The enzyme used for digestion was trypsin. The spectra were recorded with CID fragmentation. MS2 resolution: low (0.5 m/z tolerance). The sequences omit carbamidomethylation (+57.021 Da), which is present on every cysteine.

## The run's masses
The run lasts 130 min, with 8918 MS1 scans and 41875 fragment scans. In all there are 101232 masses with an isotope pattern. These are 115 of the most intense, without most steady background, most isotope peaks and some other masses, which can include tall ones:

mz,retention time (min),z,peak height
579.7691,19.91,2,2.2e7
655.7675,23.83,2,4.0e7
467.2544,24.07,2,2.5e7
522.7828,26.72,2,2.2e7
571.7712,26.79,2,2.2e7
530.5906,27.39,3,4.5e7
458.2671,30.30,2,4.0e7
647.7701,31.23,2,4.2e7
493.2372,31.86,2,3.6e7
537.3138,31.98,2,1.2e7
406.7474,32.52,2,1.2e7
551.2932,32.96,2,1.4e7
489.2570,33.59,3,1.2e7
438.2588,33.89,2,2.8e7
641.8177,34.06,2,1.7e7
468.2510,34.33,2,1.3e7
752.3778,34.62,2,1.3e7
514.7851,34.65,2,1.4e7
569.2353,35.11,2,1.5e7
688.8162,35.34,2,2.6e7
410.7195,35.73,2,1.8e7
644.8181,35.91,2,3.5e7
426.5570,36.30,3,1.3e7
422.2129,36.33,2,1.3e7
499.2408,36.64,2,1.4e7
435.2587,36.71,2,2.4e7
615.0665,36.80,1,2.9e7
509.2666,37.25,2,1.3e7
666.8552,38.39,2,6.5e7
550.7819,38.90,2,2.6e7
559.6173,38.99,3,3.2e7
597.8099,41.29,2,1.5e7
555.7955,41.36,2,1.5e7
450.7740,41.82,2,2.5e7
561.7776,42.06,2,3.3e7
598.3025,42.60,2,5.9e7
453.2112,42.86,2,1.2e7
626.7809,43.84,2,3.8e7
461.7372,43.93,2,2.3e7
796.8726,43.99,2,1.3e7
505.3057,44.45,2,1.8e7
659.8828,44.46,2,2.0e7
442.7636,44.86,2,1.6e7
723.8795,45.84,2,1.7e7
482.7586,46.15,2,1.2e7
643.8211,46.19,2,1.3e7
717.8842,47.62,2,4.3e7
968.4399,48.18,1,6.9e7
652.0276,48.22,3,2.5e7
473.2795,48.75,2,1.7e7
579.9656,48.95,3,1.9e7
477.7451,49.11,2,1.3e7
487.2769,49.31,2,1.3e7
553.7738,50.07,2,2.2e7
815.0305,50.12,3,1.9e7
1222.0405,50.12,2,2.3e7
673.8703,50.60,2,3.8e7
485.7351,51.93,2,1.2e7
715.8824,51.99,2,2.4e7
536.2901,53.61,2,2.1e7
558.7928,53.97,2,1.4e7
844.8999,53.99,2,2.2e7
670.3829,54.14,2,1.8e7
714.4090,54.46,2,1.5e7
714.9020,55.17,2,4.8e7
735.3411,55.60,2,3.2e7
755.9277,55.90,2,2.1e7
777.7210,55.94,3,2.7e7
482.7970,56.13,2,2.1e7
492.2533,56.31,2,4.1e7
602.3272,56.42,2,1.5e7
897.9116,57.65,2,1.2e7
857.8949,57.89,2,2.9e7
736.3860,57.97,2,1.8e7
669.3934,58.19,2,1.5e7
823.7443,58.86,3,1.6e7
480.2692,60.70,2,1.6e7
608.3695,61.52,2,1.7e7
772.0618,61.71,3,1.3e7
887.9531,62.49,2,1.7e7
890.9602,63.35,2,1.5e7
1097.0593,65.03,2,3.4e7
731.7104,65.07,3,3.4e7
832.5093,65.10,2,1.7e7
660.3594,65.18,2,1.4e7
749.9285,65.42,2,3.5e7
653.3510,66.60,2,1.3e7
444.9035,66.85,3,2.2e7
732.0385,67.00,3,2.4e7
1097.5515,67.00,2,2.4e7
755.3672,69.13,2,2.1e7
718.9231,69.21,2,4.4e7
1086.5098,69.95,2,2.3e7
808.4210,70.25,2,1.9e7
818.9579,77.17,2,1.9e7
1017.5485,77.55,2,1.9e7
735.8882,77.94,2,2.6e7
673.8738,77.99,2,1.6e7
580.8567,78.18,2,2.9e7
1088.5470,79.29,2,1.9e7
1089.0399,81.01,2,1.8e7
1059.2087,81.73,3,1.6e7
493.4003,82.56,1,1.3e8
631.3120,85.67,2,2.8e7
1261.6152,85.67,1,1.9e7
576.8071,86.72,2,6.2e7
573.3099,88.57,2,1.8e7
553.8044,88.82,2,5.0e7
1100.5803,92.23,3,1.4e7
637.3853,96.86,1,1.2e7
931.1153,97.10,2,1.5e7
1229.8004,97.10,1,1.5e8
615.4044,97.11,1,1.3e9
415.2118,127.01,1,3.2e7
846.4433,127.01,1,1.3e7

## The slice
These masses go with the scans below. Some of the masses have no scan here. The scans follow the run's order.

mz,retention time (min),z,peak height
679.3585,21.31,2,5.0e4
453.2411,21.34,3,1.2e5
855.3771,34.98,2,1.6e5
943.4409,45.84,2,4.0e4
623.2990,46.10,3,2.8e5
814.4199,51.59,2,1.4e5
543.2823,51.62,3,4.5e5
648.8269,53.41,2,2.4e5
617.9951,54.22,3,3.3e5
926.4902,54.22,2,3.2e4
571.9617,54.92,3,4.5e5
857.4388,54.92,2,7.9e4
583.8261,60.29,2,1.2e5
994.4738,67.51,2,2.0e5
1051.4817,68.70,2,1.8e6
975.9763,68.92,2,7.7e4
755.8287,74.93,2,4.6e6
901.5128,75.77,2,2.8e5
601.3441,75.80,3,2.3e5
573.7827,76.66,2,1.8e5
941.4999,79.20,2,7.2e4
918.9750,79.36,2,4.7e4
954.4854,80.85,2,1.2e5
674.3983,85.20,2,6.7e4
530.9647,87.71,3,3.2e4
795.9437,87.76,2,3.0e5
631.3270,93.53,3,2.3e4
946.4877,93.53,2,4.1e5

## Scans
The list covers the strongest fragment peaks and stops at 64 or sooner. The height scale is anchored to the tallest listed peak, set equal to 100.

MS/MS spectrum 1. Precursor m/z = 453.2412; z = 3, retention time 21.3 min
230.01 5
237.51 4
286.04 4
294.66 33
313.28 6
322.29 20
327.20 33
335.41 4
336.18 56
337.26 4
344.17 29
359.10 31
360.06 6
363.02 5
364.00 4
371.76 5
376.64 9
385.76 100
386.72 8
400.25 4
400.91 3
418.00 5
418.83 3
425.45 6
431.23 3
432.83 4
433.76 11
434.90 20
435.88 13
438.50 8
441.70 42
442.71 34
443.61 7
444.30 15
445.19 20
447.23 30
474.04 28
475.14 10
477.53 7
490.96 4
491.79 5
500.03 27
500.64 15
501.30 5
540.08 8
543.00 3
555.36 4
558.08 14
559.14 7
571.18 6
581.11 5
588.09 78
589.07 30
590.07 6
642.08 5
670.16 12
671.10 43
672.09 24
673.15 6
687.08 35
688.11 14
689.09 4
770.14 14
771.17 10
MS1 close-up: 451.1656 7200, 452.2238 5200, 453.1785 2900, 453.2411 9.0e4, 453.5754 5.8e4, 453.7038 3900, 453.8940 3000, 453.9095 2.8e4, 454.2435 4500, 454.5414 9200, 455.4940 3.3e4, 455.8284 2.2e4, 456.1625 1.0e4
Best candidate: KAEQTLVNDPSR, probability 0.90
Ions assigned: 294.66 [y5^2+]; 327.20 [b6-H2O^2+]; 336.18 [b6^2+]; 344.17 [y6^2+]; 359.10 [y3]; 360.06 [y3 isotope]; 376.64 [b7-H2O^2+]; 385.76 [b7^2+]; 433.76 [b8-H2O^2+]; 447.23 [p-H2O^3+]; 474.04 [y4]; 475.14 [y4 isotope]; 500.03 [b9^2+]; 558.08 [b5]; 588.09 [y5]; 589.07 [y5 isotope]; 670.16 [y6-NH3]; 671.10 [b6]; 672.09 [b6 isotope]; 687.08 [y6]; 688.11 [y6 isotope]; 770.14 [b7]

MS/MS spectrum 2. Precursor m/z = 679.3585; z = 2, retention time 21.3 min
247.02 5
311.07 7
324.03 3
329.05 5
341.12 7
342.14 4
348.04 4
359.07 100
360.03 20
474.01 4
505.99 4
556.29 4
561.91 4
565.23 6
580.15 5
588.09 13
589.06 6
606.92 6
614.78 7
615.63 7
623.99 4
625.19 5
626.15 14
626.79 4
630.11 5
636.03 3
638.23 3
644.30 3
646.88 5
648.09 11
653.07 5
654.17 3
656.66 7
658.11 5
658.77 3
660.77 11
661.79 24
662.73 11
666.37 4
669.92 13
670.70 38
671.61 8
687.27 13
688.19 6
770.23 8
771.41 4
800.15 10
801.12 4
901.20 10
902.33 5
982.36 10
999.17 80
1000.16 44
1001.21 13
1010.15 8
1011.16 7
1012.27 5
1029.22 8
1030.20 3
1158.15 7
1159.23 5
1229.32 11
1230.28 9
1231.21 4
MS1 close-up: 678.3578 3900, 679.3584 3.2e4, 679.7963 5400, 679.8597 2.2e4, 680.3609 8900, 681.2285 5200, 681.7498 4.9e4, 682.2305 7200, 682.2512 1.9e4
The same neutral mass as scan 1, in a different charge state and at about the same time. Recurring here: scan 1's b7, y3, y4, y5 and y6.
Best candidate: KAEQTLVNDPSR, probability 0.99
Ions assigned: 311.07 [b3-H2O]; 329.05 [b3]; 341.12 [y3-H2O]; 359.07 [y3]; 360.03 [y3 isotope]; 474.01 [y4]; 588.09 [y5]; 589.06 [y5 isotope]; 653.07 [b6-H2O]; 687.27 [y6]; 688.19 [y6 isotope]; 770.23 [b7]; 771.41 [b7 isotope]; 800.15 [y7]; 801.12 [y7 isotope]; 901.20 [y8]; 902.33 [y8 isotope]; 982.36 [b9-NH3]; 999.17 [b9]; 1000.16 [b9 isotope]; 1029.22 [y9]; 1030.20 [y9 isotope]; 1229.32 [y11]; 1230.28 [y11 isotope]

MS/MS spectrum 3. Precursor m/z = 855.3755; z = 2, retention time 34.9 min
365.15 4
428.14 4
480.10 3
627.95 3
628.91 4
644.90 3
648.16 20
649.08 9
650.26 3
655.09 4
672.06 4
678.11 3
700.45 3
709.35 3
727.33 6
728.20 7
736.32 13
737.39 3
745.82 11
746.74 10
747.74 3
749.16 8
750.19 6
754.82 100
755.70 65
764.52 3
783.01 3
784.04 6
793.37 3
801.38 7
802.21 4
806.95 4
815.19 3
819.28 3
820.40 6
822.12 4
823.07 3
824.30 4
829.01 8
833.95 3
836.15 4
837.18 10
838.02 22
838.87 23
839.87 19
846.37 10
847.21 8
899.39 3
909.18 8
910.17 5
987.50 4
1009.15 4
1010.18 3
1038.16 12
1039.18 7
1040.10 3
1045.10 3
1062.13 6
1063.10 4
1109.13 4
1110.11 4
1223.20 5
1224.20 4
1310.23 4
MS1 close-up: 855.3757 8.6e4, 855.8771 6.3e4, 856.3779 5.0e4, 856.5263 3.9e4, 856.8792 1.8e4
Best candidate: SNPTSNAECTPADAFK, probability 0.99
Ions assigned: 365.15 [y3]; 480.10 [y4]; 648.16 [y6]; 649.08 [y6 isotope]; 655.09 [b7-NH3]; 672.06 [b7]; 745.82 [y14-H2O^2+]; 749.16 [y7]; 754.82 [y14^2+]; 783.01 [b8-H2O]; 784.04 [b8-NH3]; 846.37 [p-H2O^2+]; 909.18 [y8]; 910.17 [y8 isotope]; 1038.16 [y9]; 1039.18 [y9 isotope]; 1045.10 [b10-NH3]; 1062.13 [b10]; 1063.10 [b10 isotope]; 1223.20 [y11]; 1224.20 [y11 isotope]; 1310.23 [y12]

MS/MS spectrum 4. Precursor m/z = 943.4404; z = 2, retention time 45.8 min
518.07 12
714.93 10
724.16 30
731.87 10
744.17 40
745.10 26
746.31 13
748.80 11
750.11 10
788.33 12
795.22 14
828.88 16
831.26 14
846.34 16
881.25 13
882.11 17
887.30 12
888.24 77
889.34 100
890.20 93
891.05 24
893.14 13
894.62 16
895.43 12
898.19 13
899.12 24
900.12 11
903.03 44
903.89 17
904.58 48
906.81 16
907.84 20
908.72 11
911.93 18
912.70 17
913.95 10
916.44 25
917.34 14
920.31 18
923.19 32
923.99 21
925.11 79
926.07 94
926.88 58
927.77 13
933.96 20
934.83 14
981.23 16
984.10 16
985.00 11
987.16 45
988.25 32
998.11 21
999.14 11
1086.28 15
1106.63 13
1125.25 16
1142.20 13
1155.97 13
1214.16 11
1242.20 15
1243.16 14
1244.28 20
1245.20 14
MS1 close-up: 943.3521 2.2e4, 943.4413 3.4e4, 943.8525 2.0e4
Best candidate: FYSNCQVVGSPEEITR, probability 0.99
Ions assigned: 518.07 [y4]; 744.17 [y6]; 788.33 [y14^2+]; 831.26 [y7]; 881.25 [b7-H2O]; 882.11 [b7-NH3]; 888.24 [y8]; 899.12 [b7]; 900.12 [b7 isotope]; 981.23 [b8-NH3]; 987.16 [y9]; 988.25 [y9 isotope]; 1086.28 [y10]; 1125.25 [b10-NH3]; 1142.20 [b10]

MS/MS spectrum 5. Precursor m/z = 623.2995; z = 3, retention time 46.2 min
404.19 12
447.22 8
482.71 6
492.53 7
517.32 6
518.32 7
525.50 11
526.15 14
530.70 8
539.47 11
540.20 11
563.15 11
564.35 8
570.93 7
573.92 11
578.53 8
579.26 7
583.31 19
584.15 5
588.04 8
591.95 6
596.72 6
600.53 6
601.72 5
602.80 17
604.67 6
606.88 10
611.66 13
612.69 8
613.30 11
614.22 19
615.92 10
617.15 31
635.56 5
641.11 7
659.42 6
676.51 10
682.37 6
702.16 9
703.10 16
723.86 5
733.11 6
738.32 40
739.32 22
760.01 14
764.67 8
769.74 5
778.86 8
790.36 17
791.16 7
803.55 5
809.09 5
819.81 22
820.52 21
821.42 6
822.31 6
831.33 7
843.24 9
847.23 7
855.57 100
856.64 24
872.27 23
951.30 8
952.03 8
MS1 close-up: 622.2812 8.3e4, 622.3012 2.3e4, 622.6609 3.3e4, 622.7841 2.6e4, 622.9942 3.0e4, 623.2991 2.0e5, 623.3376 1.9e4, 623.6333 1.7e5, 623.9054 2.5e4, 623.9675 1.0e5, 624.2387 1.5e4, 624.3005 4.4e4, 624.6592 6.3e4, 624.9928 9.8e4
Best candidate: SAAYASLHNYSDALADAK, probability 0.99
Ions assigned: 404.19 [y4]; 517.32 [y5]; 540.20 [b10^2+]; 583.31 [b11^2+]; 602.80 [y11^2+]; 617.15 [p-H2O^3+]; 659.42 [y12^2+]; 676.51 [b13^2+]; 703.10 [y13^2+ or y7]; 738.32 [y14^2+]; 790.36 [y8]; 819.81 [y15^2+]; 855.57 [y16^2+]

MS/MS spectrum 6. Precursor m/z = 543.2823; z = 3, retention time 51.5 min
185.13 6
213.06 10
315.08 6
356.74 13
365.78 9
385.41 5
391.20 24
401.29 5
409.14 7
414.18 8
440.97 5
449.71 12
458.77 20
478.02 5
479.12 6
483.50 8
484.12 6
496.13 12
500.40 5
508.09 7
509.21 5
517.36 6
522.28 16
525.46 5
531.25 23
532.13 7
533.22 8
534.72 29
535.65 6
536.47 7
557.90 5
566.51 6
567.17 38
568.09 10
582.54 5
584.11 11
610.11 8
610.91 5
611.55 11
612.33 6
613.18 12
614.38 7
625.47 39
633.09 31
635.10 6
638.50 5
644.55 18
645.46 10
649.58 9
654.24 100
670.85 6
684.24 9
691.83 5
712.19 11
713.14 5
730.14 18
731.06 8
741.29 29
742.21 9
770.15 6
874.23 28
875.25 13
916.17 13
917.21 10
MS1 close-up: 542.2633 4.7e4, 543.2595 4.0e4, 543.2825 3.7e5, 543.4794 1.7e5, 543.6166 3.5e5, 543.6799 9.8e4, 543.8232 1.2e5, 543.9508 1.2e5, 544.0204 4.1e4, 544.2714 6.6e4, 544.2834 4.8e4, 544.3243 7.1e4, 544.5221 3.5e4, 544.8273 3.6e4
Best candidate: KAGQDLVDAYASYVK, probability 0.99
Ions assigned: 356.74 [b7^2+]; 365.78 [y6^2+]; 401.29 [y7^2+]; 409.14 [y3]; 414.18 [b8^2+]; 449.71 [b9^2+ or y8-H2O^2+]; 458.77 [y8^2+]; 479.12 [y4-NH3]; 496.13 [y4]; 508.09 [y9^2+]; 522.28 [b10-H2O^2+]; 531.25 [b10^2+]; 567.17 [y5]; 568.09 [y5 isotope]; 610.11 [b12^2+]; 613.18 [b6]; 691.83 [b13^2+]; 712.19 [b7 or y6-H2O]; 730.14 [y6]; 731.06 [y6 isotope]; 741.29 [b14^2+ or y14-H2O^2+]; 916.17 [y8]; 917.21 [y8 isotope]

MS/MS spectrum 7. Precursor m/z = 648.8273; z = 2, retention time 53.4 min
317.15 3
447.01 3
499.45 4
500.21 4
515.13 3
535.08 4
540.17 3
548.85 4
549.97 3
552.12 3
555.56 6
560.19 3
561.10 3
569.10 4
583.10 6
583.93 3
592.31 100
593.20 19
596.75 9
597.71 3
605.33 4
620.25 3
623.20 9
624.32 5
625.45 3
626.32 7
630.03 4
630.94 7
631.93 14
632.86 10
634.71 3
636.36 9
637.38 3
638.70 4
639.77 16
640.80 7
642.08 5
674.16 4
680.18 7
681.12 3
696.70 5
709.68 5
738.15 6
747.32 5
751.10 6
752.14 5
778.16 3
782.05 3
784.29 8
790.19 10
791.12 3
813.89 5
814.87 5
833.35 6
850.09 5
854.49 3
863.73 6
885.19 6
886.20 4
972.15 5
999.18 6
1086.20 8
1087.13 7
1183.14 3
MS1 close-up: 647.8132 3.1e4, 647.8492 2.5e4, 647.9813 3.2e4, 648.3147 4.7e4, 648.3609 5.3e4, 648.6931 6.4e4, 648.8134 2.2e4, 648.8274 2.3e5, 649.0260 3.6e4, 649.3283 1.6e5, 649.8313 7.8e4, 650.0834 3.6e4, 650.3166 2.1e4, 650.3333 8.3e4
Best candidate: IPSNFDAYLEK, probability 0.99
Ions assigned: 552.12 [y4]; 592.31 [y10^2+]; 623.20 [y5]; 639.77 [p-H2O^2+]; 674.16 [b6]; 738.15 [y6]; 885.19 [y7]; 886.20 [y7 isotope]; 999.18 [y8]

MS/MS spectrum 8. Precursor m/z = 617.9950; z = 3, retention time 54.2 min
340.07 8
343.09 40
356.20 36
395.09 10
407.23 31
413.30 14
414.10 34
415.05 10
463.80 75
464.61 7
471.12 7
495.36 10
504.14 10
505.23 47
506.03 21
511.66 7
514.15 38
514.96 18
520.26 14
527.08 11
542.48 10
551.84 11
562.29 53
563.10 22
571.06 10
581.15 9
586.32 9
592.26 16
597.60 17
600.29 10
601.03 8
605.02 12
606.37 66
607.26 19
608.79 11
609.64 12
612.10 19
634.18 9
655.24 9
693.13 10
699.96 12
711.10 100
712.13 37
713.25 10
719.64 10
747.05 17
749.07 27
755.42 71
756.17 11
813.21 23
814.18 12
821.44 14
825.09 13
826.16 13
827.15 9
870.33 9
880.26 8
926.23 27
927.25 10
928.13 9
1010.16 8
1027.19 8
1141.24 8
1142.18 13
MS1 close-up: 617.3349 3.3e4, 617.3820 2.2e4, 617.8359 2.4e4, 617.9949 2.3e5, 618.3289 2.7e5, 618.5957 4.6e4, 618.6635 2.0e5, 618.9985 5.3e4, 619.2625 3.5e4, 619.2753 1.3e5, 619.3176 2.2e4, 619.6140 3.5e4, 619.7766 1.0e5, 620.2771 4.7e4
Best candidate: HGDYINIITNPSLAPAR, probability 0.99
Ions assigned: 343.09 [y3]; 356.20 [y7^2+]; 407.23 [b7^2+]; 413.30 [y8^2+]; 414.10 [y4]; 415.05 [y4 isotope]; 463.80 [y9^2+ or b8^2+]; 505.23 [b9-H2O^2+]; 514.15 [b9^2+]; 520.26 [y10^2+]; 527.08 [y5]; 562.29 [b10-H2O^2+]; 571.06 [b10^2+]; 612.10 [p-H2O^3+]; 634.18 [y12^2+]; 693.13 [y7-H2O]; 699.96 [b6]; 711.10 [y7]; 712.13 [y7 isotope]; 719.64 [b13^2+]; 755.42 [b14^2+]; 813.21 [b7]; 814.18 [b7 isotope]; 825.09 [y8]; 926.23 [y9 or b8]; 1027.19 [b9]; 1141.24 [b10]

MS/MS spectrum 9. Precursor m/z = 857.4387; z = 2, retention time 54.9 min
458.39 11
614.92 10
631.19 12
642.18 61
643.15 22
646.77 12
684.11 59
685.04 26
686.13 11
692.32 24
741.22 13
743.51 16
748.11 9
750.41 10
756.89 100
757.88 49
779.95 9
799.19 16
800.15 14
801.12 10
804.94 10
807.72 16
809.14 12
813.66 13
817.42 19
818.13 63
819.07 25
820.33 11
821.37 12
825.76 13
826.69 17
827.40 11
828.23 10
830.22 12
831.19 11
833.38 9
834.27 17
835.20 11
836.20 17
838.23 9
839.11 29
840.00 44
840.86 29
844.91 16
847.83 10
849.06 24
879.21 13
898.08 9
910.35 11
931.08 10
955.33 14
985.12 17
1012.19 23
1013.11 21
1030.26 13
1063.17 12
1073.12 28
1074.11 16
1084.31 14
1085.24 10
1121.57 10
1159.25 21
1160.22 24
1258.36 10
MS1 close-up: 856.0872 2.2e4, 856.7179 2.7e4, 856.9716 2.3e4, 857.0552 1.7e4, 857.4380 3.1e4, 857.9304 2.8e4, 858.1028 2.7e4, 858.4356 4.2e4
Best candidate: VGGEIVFGGVDPQHFR, probability 0.90
Ions assigned: 684.11 [y5]; 685.04 [y5 isotope]; 741.22 [b8-H2O]; 799.19 [y6]; 807.72 [y15^2+]; 898.08 [y7]; 955.33 [y8]; 1012.19 [y9 or b11-H2O]; 1030.26 [b11]; 1159.25 [y10]; 1258.36 [y11]

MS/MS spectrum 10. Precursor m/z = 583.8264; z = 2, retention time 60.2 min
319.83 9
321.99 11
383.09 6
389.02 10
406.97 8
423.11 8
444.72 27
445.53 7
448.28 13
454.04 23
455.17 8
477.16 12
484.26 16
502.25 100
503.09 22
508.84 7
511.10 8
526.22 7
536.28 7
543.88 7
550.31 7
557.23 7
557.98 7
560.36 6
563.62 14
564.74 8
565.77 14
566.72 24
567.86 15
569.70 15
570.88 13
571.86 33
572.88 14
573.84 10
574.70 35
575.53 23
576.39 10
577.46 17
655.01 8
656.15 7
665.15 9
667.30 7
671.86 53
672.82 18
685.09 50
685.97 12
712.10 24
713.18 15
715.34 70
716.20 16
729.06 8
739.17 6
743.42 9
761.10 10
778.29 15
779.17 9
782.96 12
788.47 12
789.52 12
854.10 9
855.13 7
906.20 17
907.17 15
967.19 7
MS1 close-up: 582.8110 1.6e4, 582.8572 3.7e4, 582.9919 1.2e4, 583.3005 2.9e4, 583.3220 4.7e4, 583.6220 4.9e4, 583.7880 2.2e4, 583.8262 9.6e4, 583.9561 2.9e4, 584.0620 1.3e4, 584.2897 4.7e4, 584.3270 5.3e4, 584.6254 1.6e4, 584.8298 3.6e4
Best candidate: YPQIELYLK, probability 0.95
Ions assigned: 389.02 [b3]; 423.11 [y3]; 502.25 [y8^2+ or b4]; 536.28 [y4]; 574.70 [p-H2O^2+]; 665.15 [y5]; 778.29 [y6]; 779.17 [y6 isotope]; 906.20 [y7]

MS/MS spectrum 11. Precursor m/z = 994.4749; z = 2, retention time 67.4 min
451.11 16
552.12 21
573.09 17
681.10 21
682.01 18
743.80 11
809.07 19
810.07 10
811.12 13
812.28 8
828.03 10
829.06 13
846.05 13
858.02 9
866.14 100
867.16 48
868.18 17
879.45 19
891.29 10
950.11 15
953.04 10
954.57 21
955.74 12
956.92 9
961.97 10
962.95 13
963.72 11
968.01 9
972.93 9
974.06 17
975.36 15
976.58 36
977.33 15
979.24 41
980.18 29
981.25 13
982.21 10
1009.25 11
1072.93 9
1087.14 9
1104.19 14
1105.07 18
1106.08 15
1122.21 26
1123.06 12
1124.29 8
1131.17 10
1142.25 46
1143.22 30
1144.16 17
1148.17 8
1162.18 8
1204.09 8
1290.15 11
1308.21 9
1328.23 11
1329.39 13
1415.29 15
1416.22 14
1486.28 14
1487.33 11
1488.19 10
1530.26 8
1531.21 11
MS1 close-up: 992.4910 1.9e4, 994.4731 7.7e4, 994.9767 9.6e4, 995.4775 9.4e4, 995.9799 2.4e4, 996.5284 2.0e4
Best candidate: TENLDSWYLGQETYIR, probability 0.99
Ions assigned: 451.11 [y3]; 552.12 [y4]; 573.09 [b5]; 681.10 [y5]; 809.07 [y6]; 810.07 [y6 isotope]; 828.03 [b7-H2O]; 829.06 [b7-NH3]; 846.05 [b7]; 866.14 [y7]; 867.16 [y7 isotope]; 879.45 [y14^2+]; 979.24 [y8]; 980.18 [y8 isotope]; 1009.25 [b8]; 1104.19 [b9-H2O]; 1122.21 [b9]; 1123.06 [b9 isotope]; 1142.25 [y9]; 1143.22 [y9 isotope]; 1162.18 [b10-NH3]; 1328.23 [y10]; 1415.29 [y11]; 1416.22 [y11 isotope]

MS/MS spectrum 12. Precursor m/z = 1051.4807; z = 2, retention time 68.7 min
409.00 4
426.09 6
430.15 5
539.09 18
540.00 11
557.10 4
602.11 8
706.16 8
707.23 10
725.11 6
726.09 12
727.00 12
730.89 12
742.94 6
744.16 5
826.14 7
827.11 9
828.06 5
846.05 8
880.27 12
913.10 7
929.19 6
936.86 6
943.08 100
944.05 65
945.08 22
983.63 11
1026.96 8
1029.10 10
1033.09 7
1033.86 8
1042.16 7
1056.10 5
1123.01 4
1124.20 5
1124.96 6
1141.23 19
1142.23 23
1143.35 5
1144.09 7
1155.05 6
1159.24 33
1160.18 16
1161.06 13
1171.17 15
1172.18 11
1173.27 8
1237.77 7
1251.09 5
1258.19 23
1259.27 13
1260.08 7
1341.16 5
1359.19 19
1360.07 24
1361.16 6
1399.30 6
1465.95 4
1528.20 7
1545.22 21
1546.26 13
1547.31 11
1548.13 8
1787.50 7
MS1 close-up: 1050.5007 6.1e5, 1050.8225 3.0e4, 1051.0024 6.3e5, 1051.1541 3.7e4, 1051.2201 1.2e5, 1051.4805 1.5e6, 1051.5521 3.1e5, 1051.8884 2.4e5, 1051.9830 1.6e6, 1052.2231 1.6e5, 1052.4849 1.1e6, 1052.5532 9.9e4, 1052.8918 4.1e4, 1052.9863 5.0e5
Best candidate: DNLTLWTSDLPDEGDDAPK, probability 0.99
Ions assigned: 430.15 [y4]; 539.09 [b5-H2O]; 557.10 [b5]; 602.11 [y6]; 725.11 [b6-H2O]; 726.09 [b6-NH3]; 730.89 [y7]; 742.94 [b6]; 826.14 [b7-H2O]; 827.11 [b7-NH3]; 846.05 [y8]; 880.27 [y16^2+]; 913.10 [b8-H2O]; 936.86 [y17^2+]; 943.08 [y9]; 944.05 [y9 isotope]; 1029.10 [b9-NH3]; 1042.16 [p-H2O^2+]; 1056.10 [y10]; 1141.23 [b10-H2O]; 1142.23 [b10-NH3]; 1143.35 [b10-NH3 isotope]; 1159.24 [b10]; 1160.18 [b10 isotope]; 1171.17 [y11]; 1172.18 [y11 isotope]; 1258.19 [y12]; 1259.27 [y12 isotope]; 1341.16 [y13-H2O]; 1359.19 [y13]; 1528.20 [y14-NH3]; 1545.22 [y14]; 1546.26 [y14 isotope]; 1787.50 [b16]

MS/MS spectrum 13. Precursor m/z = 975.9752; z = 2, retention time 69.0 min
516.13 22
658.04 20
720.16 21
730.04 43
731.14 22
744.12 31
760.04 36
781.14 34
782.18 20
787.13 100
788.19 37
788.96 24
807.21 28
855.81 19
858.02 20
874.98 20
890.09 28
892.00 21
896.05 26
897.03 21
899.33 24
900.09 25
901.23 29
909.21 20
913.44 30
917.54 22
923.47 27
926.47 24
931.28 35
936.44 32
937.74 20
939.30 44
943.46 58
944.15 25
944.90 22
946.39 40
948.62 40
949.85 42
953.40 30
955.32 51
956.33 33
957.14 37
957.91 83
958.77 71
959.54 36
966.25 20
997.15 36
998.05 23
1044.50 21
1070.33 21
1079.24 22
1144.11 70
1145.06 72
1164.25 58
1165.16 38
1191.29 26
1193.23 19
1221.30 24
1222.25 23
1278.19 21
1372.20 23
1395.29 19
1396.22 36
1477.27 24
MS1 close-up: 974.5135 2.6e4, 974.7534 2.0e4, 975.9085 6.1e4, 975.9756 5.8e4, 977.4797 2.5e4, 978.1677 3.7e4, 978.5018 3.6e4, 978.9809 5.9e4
Best candidate: ELELAGFQYLGGPEDGQK, probability 0.90
Ions assigned: 730.04 [y7]; 731.14 [y7 isotope]; 760.04 [b7]; 787.13 [y8]; 788.19 [y8 isotope]; 900.09 [y9]; 1164.25 [b10]; 1165.16 [b10 isotope]; 1191.29 [y11]; 1221.30 [b11]; 1222.25 [b11 isotope]; 1278.19 [b12]; 1395.29 [y13]

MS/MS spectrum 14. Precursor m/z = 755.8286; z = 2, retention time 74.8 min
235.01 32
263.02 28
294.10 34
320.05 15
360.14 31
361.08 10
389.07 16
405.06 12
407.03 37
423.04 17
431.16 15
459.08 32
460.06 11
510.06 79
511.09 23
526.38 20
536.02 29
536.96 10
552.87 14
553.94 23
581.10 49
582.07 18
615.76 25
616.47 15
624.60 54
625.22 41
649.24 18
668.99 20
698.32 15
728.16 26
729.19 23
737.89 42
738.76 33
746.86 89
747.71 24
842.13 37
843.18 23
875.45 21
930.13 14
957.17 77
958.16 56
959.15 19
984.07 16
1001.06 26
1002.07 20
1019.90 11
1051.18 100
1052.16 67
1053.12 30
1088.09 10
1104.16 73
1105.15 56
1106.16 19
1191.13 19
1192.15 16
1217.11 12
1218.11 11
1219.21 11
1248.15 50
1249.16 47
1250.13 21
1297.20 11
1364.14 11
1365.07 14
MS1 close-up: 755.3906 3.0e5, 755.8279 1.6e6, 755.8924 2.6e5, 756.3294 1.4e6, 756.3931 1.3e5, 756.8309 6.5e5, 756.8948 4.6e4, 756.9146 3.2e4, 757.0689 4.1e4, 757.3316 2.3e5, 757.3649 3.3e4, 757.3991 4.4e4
Best candidate: DFGSFDNFASEFK, probability 0.99
Ions assigned: 235.01 [a2]; 263.02 [b2]; 294.10 [y2]; 320.05 [b3]; 389.07 [b4-H2O]; 405.06 [y3-H2O]; 407.03 [b4]; 423.04 [y3]; 510.06 [y4]; 511.09 [y4 isotope]; 536.02 [b5-H2O]; 536.96 [b5-H2O isotope]; 552.87 [y9^2+]; 553.94 [b5]; 581.10 [y5]; 582.07 [y5 isotope]; 624.60 [y11^2+]; 668.99 [b6]; 698.32 [y12^2+]; 728.16 [y6]; 746.86 [p-H2O^2+]; 842.13 [y7]; 843.18 [y7 isotope]; 930.13 [b8]; 957.17 [y8]; 958.16 [y8 isotope]; 984.07 [b9-NH3]; 1001.06 [b9]; 1002.07 [b9 isotope]; 1088.09 [b10]; 1104.16 [y9]; 1105.15 [y9 isotope]; 1191.13 [y10]; 1192.15 [y10 isotope]; 1217.11 [b11]; 1218.11 [b11 isotope]; 1248.15 [y11]; 1249.16 [y11 isotope]

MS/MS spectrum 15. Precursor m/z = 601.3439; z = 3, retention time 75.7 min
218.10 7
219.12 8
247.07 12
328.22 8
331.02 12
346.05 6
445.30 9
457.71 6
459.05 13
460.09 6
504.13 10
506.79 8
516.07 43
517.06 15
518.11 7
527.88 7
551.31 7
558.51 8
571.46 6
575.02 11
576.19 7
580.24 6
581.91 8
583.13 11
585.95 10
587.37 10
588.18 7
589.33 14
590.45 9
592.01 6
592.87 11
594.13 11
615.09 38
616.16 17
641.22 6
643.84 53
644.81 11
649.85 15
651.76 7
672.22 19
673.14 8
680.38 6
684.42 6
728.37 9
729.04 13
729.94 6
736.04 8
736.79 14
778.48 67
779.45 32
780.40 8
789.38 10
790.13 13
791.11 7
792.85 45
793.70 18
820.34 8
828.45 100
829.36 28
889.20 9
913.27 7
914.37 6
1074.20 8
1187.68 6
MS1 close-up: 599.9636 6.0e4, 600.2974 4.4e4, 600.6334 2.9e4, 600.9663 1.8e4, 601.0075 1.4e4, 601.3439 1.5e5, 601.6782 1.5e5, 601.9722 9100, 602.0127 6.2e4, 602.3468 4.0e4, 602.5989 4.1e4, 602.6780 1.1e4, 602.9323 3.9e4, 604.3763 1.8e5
Best candidate: VFVSAASGAVGQLVGQLAK, probability 0.70 / VFVSAASGAVGQIVGQLAK, probability 0.25
The sequence fits with Ile and with Leu.
Ions assigned under the best match: 218.10 [y2]; 247.07 [b2]; 331.02 [y3]; 346.05 [b3]; 445.30 [b10^2+]; 459.05 [y4]; 504.13 [b5]; 506.79 [y10^2+]; 516.07 [y5]; 517.06 [y5 isotope]; 575.02 [b6]; 594.13 [b13^2+]; 615.09 [y6]; 616.16 [y6 isotope]; 643.84 [b14^2+]; 649.85 [y14^2+]; 672.22 [b15^2+]; 728.37 [y7]; 729.04 [y16^2+]; 736.79 [b16^2+]; 778.48 [y17^2+]; 790.13 [b9]; 791.11 [b9 isotope]; 792.85 [b17^2+]; 828.45 [b18^2+]; 889.20 [b10]; 913.27 [y9]; 1074.20 [b12]

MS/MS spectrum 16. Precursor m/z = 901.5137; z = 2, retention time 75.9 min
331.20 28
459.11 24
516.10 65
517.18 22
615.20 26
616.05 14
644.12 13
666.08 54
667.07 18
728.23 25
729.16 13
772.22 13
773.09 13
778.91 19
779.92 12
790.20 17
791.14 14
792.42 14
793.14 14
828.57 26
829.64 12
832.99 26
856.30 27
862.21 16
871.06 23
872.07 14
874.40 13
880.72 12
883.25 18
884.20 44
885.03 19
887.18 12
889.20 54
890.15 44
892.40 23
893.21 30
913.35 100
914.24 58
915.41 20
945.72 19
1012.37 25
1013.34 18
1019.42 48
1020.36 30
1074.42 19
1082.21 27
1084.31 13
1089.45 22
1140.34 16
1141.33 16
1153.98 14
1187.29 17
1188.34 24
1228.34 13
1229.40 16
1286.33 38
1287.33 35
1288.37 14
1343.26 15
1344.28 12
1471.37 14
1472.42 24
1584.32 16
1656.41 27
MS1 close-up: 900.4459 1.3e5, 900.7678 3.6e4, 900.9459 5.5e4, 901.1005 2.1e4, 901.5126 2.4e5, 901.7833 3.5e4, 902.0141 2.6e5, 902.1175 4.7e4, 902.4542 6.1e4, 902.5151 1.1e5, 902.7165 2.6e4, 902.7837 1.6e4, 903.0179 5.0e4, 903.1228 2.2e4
Best candidate: VFVSAASGAVGQLVGQLAK, probability 0.70 / VFVSAASGAVGQIVGQLAK, probability 0.25
The sequence fits with Ile and with Leu.
Ions assigned under the best match: 459.11 [y4]; 516.10 [y5]; 517.18 [y5 isotope]; 615.20 [y6]; 644.12 [b7-H2O]; 728.23 [y7]; 729.16 [y7 isotope]; 772.22 [b9-H2O]; 790.20 [b9]; 856.30 [y8]; 889.20 [b10]; 892.40 [p-H2O^2+]; 913.35 [y9]; 914.24 [y9 isotope]; 1012.37 [y10]; 1013.34 [y10 isotope]; 1074.42 [b12]; 1140.34 [y12]; 1286.33 [b14]; 1287.33 [b14 isotope]

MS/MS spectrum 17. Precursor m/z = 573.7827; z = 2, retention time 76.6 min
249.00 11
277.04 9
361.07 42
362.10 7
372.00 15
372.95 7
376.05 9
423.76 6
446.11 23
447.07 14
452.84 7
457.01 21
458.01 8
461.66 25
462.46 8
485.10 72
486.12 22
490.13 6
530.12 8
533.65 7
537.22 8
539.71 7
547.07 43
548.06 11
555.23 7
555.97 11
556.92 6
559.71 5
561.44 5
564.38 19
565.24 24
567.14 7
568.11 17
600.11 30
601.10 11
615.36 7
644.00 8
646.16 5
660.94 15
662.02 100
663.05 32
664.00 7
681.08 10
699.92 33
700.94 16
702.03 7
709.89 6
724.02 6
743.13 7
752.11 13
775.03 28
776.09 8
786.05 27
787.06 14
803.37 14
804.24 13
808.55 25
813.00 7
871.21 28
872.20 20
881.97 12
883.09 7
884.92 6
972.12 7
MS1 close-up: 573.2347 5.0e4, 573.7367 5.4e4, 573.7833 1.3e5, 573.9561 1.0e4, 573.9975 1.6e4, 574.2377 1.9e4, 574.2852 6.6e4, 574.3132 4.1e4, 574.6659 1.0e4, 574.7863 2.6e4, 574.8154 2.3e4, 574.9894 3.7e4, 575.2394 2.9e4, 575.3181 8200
Best candidate: [Gln->pyro-Glu]-QLFIDGEWR, probability 0.99
Ions assigned: 361.07 [y2]; 362.10 [y2 isotope]; 372.00 [b3]; 461.66 [y7^2+]; 485.10 [b4]; 486.12 [b4 isotope]; 490.13 [y3]; 530.12 [y4-NH3]; 547.07 [y4]; 548.06 [y4 isotope]; 600.11 [b5]; 601.10 [b5 isotope]; 662.02 [y5]; 663.05 [y5 isotope]; 786.05 [b7]; 787.06 [b7 isotope]; 972.12 [b8]

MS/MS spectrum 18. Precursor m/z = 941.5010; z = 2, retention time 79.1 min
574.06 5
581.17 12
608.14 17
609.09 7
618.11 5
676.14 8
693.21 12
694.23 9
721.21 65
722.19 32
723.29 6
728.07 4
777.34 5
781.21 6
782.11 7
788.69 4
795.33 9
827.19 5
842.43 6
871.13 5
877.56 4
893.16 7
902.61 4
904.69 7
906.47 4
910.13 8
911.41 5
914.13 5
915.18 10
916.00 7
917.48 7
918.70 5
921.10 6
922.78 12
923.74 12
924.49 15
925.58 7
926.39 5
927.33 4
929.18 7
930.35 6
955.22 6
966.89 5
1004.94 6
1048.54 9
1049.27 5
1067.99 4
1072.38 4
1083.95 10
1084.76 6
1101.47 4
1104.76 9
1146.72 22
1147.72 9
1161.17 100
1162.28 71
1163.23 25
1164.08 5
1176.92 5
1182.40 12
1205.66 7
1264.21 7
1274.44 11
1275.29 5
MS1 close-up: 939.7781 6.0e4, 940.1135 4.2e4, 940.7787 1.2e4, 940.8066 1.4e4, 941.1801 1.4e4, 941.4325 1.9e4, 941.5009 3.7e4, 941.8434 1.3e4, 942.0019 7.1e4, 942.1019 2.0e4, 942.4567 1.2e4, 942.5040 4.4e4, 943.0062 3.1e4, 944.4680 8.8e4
Best candidate: LFYLALPPSVYPSVCR, probability 0.90
Ions assigned: 581.17 [y10^2+]; 608.14 [b5]; 609.09 [b5 isotope]; 618.11 [y5]; 693.21 [a6]; 721.21 [b6]; 722.19 [b6 isotope]; 781.21 [y6]; 915.18 [b8]; 916.00 [b8 isotope]; 1101.47 [b10]; 1161.17 [y10]; 1162.28 [y10 isotope]; 1274.44 [y11]; 1275.29 [y11 isotope]

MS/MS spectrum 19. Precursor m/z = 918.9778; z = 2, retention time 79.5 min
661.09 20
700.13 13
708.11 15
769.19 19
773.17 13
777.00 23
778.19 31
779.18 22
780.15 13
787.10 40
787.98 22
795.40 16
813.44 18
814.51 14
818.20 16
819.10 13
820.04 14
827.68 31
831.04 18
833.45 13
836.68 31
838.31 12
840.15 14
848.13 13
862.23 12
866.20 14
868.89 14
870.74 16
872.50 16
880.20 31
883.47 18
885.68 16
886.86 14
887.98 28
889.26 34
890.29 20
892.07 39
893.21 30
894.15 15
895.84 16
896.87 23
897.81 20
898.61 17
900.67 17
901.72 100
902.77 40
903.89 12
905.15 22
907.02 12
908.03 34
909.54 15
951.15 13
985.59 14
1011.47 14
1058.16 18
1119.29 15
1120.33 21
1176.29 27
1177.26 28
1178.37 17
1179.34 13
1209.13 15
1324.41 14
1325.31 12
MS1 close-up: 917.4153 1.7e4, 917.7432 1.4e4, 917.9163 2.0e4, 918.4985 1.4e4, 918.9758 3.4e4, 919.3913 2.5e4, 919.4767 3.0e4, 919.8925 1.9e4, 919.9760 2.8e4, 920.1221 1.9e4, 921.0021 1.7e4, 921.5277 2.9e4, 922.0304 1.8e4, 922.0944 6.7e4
Best candidate: AAAATQFGPGWAWLVYK, probability 0.30
Ions assigned: 661.09 [b7]; 700.13 [b8-H2O]; 708.11 [y5]; 883.47 [y16^2+]; 1058.16 [b11]; 1119.29 [y9]; 1176.29 [y10]

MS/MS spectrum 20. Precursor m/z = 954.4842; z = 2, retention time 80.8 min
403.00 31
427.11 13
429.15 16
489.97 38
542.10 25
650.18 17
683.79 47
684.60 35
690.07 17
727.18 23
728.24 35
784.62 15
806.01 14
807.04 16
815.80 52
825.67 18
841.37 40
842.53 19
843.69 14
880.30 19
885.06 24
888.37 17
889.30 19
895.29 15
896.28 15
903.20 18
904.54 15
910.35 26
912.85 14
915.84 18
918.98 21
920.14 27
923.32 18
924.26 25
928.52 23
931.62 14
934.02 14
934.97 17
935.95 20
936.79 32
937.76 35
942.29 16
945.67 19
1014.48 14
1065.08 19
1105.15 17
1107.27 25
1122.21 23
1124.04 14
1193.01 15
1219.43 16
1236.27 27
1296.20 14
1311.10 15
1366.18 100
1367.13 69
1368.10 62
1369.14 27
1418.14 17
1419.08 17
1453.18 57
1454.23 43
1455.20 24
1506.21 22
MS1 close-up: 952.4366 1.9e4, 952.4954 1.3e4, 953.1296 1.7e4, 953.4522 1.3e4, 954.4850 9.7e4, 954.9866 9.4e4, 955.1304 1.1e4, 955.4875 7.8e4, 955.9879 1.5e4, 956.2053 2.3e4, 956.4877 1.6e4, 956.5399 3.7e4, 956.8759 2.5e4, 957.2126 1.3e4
Best candidate: LLDISPFGLM[Oxidation]DSLSPMR, probability 0.99
Ions assigned: 403.00 [y3]; 427.11 [a4]; 489.97 [y4]; 542.10 [b5]; 683.79 [y12^2+]; 690.07 [y6]; 727.18 [y13^2+]; 841.37 [y15^2+]; 1065.08 [y9]; 1122.21 [y10]; 1366.18 [y12]; 1367.13 [y12 isotope]; 1453.18 [y13]; 1454.23 [y13 isotope]

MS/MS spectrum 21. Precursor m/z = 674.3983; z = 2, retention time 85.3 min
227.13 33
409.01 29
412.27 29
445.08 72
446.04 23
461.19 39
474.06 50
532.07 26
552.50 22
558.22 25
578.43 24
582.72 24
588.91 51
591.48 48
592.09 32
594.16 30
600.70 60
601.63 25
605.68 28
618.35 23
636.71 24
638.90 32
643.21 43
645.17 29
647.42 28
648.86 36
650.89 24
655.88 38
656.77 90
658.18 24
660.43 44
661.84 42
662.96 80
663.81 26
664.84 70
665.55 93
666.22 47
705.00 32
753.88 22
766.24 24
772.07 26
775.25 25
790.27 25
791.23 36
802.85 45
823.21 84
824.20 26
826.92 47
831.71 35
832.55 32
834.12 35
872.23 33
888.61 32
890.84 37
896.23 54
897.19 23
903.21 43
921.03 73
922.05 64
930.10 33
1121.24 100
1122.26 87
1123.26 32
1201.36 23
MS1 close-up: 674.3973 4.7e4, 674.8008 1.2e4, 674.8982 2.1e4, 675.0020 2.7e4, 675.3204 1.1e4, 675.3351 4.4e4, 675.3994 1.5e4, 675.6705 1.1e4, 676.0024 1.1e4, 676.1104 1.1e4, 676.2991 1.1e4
Best candidate: LISLSEFLNLAK, probability 0.99
Ions assigned: 227.13 [b2]; 409.01 [b4-H2O]; 445.08 [y4]; 446.04 [y4 isotope]; 461.19 [y8^2+]; 558.22 [y5]; 643.21 [b6]; 665.55 [p-H2O^2+]; 705.00 [y6]; 772.07 [b7-H2O]; 790.27 [b7]; 834.12 [y7]; 903.21 [b8]; 921.03 [y8]; 1121.24 [y10]; 1122.26 [y10 isotope]; 1201.36 [b11]

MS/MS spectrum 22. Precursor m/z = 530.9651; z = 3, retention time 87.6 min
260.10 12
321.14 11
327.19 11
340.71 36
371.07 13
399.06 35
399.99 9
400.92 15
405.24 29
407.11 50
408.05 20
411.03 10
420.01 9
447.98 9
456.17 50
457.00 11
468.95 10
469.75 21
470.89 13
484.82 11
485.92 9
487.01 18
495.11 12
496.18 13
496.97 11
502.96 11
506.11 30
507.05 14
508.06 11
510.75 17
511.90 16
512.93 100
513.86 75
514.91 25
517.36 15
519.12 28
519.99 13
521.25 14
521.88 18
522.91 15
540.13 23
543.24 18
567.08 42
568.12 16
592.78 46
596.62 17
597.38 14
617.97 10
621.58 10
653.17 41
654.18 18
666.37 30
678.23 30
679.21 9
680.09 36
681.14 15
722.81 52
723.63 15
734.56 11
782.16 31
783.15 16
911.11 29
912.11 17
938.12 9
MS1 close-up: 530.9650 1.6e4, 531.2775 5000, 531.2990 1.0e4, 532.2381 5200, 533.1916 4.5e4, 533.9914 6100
Best candidate: IGDIPAIEEFVFLK, probability 0.99
Ions assigned: 260.10 [y2]; 327.19 [y5^2+]; 340.71 [b7^2+]; 399.06 [b4]; 399.99 [b4 isotope]; 405.24 [b8^2+]; 407.11 [y3]; 456.17 [y7^2+]; 469.75 [b9^2+]; 506.11 [y4]; 512.93 [y8^2+]; 543.24 [b10^2+]; 567.08 [b6]; 568.12 [b6 isotope]; 592.78 [b11^2+]; 596.62 [y10^2+]; 653.17 [y5]; 654.18 [y5 isotope]; 666.37 [b12^2+]; 680.09 [b7]; 681.14 [b7 isotope]; 722.81 [b13^2+]; 782.16 [y6]; 783.15 [y6 isotope]

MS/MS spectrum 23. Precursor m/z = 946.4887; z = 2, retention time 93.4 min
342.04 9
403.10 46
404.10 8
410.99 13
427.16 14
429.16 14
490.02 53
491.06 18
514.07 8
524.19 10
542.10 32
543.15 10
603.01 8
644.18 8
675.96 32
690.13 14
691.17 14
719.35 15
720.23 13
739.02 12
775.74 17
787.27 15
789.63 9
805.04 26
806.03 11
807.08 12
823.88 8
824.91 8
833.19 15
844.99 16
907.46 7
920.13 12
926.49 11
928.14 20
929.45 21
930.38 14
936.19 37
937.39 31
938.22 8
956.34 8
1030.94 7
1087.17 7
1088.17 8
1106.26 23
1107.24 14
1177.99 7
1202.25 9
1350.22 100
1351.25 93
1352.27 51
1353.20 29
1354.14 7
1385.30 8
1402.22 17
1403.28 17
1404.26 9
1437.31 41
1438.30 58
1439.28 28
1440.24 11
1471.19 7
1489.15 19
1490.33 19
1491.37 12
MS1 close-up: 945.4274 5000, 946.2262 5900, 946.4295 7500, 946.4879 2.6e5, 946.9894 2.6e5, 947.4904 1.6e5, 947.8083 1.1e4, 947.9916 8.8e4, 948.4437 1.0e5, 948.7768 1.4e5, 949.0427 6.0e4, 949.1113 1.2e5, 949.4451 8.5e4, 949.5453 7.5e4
Relative to scan 20, this peptide measures about 15.99 Da lighter. Recurring here: scan 20's b5, y3, y4 and y6. Shifted by that mass, divided by the ion's charge: scan 20's y10 to 1106.26, y12 to 1350.22, y12^2+ to 675.96, y13 to 1437.31, y13^2+ to 719.35.
Best candidate: LLDISPFGLMDSLSPMR, probability 0.99
Ions assigned: 342.04 [b3]; 403.10 [y3]; 404.10 [y3 isotope]; 427.16 [a4]; 490.02 [y4]; 491.06 [y4 isotope]; 514.07 [a5]; 524.19 [b5-H2O]; 542.10 [b5]; 543.15 [b5 isotope]; 603.01 [y5]; 675.96 [y12^2+]; 690.13 [y6]; 719.35 [y13^2+]; 775.74 [y14^2+]; 805.04 [y7]; 806.03 [y7 isotope]; 833.19 [y15^2+]; 936.19 [y8]; 956.34 [b9]; 1087.17 [b10]; 1088.17 [y10-H2O]; 1106.26 [y10]; 1107.24 [y10 isotope]; 1202.25 [b11]; 1350.22 [y12]; 1351.25 [y12 isotope]; 1437.31 [y13]

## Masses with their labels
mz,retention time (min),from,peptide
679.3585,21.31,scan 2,KAEQTLVNDPSR
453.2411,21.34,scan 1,KAEQTLVNDPSR
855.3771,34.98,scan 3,SNPTSNAECTPADAFK
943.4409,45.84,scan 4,FYSNCQVVGSPEEITR
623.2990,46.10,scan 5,SAAYASLHNYSDALADAK
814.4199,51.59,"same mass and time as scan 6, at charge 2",KAGQDLVDAYASYVK
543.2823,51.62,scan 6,KAGQDLVDAYASYVK
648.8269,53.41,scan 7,IPSNFDAYLEK
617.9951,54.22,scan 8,HGDYINIITNPSLAPAR
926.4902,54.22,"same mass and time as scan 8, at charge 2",HGDYINIITNPSLAPAR
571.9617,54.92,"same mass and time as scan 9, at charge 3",VGGEIVFGGVDPQHFR
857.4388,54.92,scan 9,VGGEIVFGGVDPQHFR
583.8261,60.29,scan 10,YPQIELYLK
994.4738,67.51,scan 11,TENLDSWYLGQETYIR
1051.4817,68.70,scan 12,DNLTLWTSDLPDEGDDAPK
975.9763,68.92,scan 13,ELELAGFQYLGGPEDGQK
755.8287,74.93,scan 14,DFGSFDNFASEFK
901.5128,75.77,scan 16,VFVSAASGAVGQLVGQLAK (I or L uncertain)
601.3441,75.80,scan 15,VFVSAASGAVGQLVGQLAK (I or L uncertain)
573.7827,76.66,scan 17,[Gln->pyro-Glu]-QLFIDGEWR
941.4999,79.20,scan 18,LFYLALPPSVYPSVCR
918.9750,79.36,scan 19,AAAATQFGPGWAWLVYK (only a guess)
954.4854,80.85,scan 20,LLDISPFGLM[Oxidation]DSLSPMR
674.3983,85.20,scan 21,LISLSEFLNLAK
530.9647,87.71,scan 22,IGDIPAIEEFVFLK
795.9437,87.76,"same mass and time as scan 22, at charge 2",IGDIPAIEEFVFLK
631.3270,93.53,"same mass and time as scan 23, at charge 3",LLDISPFGLMDSLSPMR
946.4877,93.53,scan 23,LLDISPFGLMDSLSPMR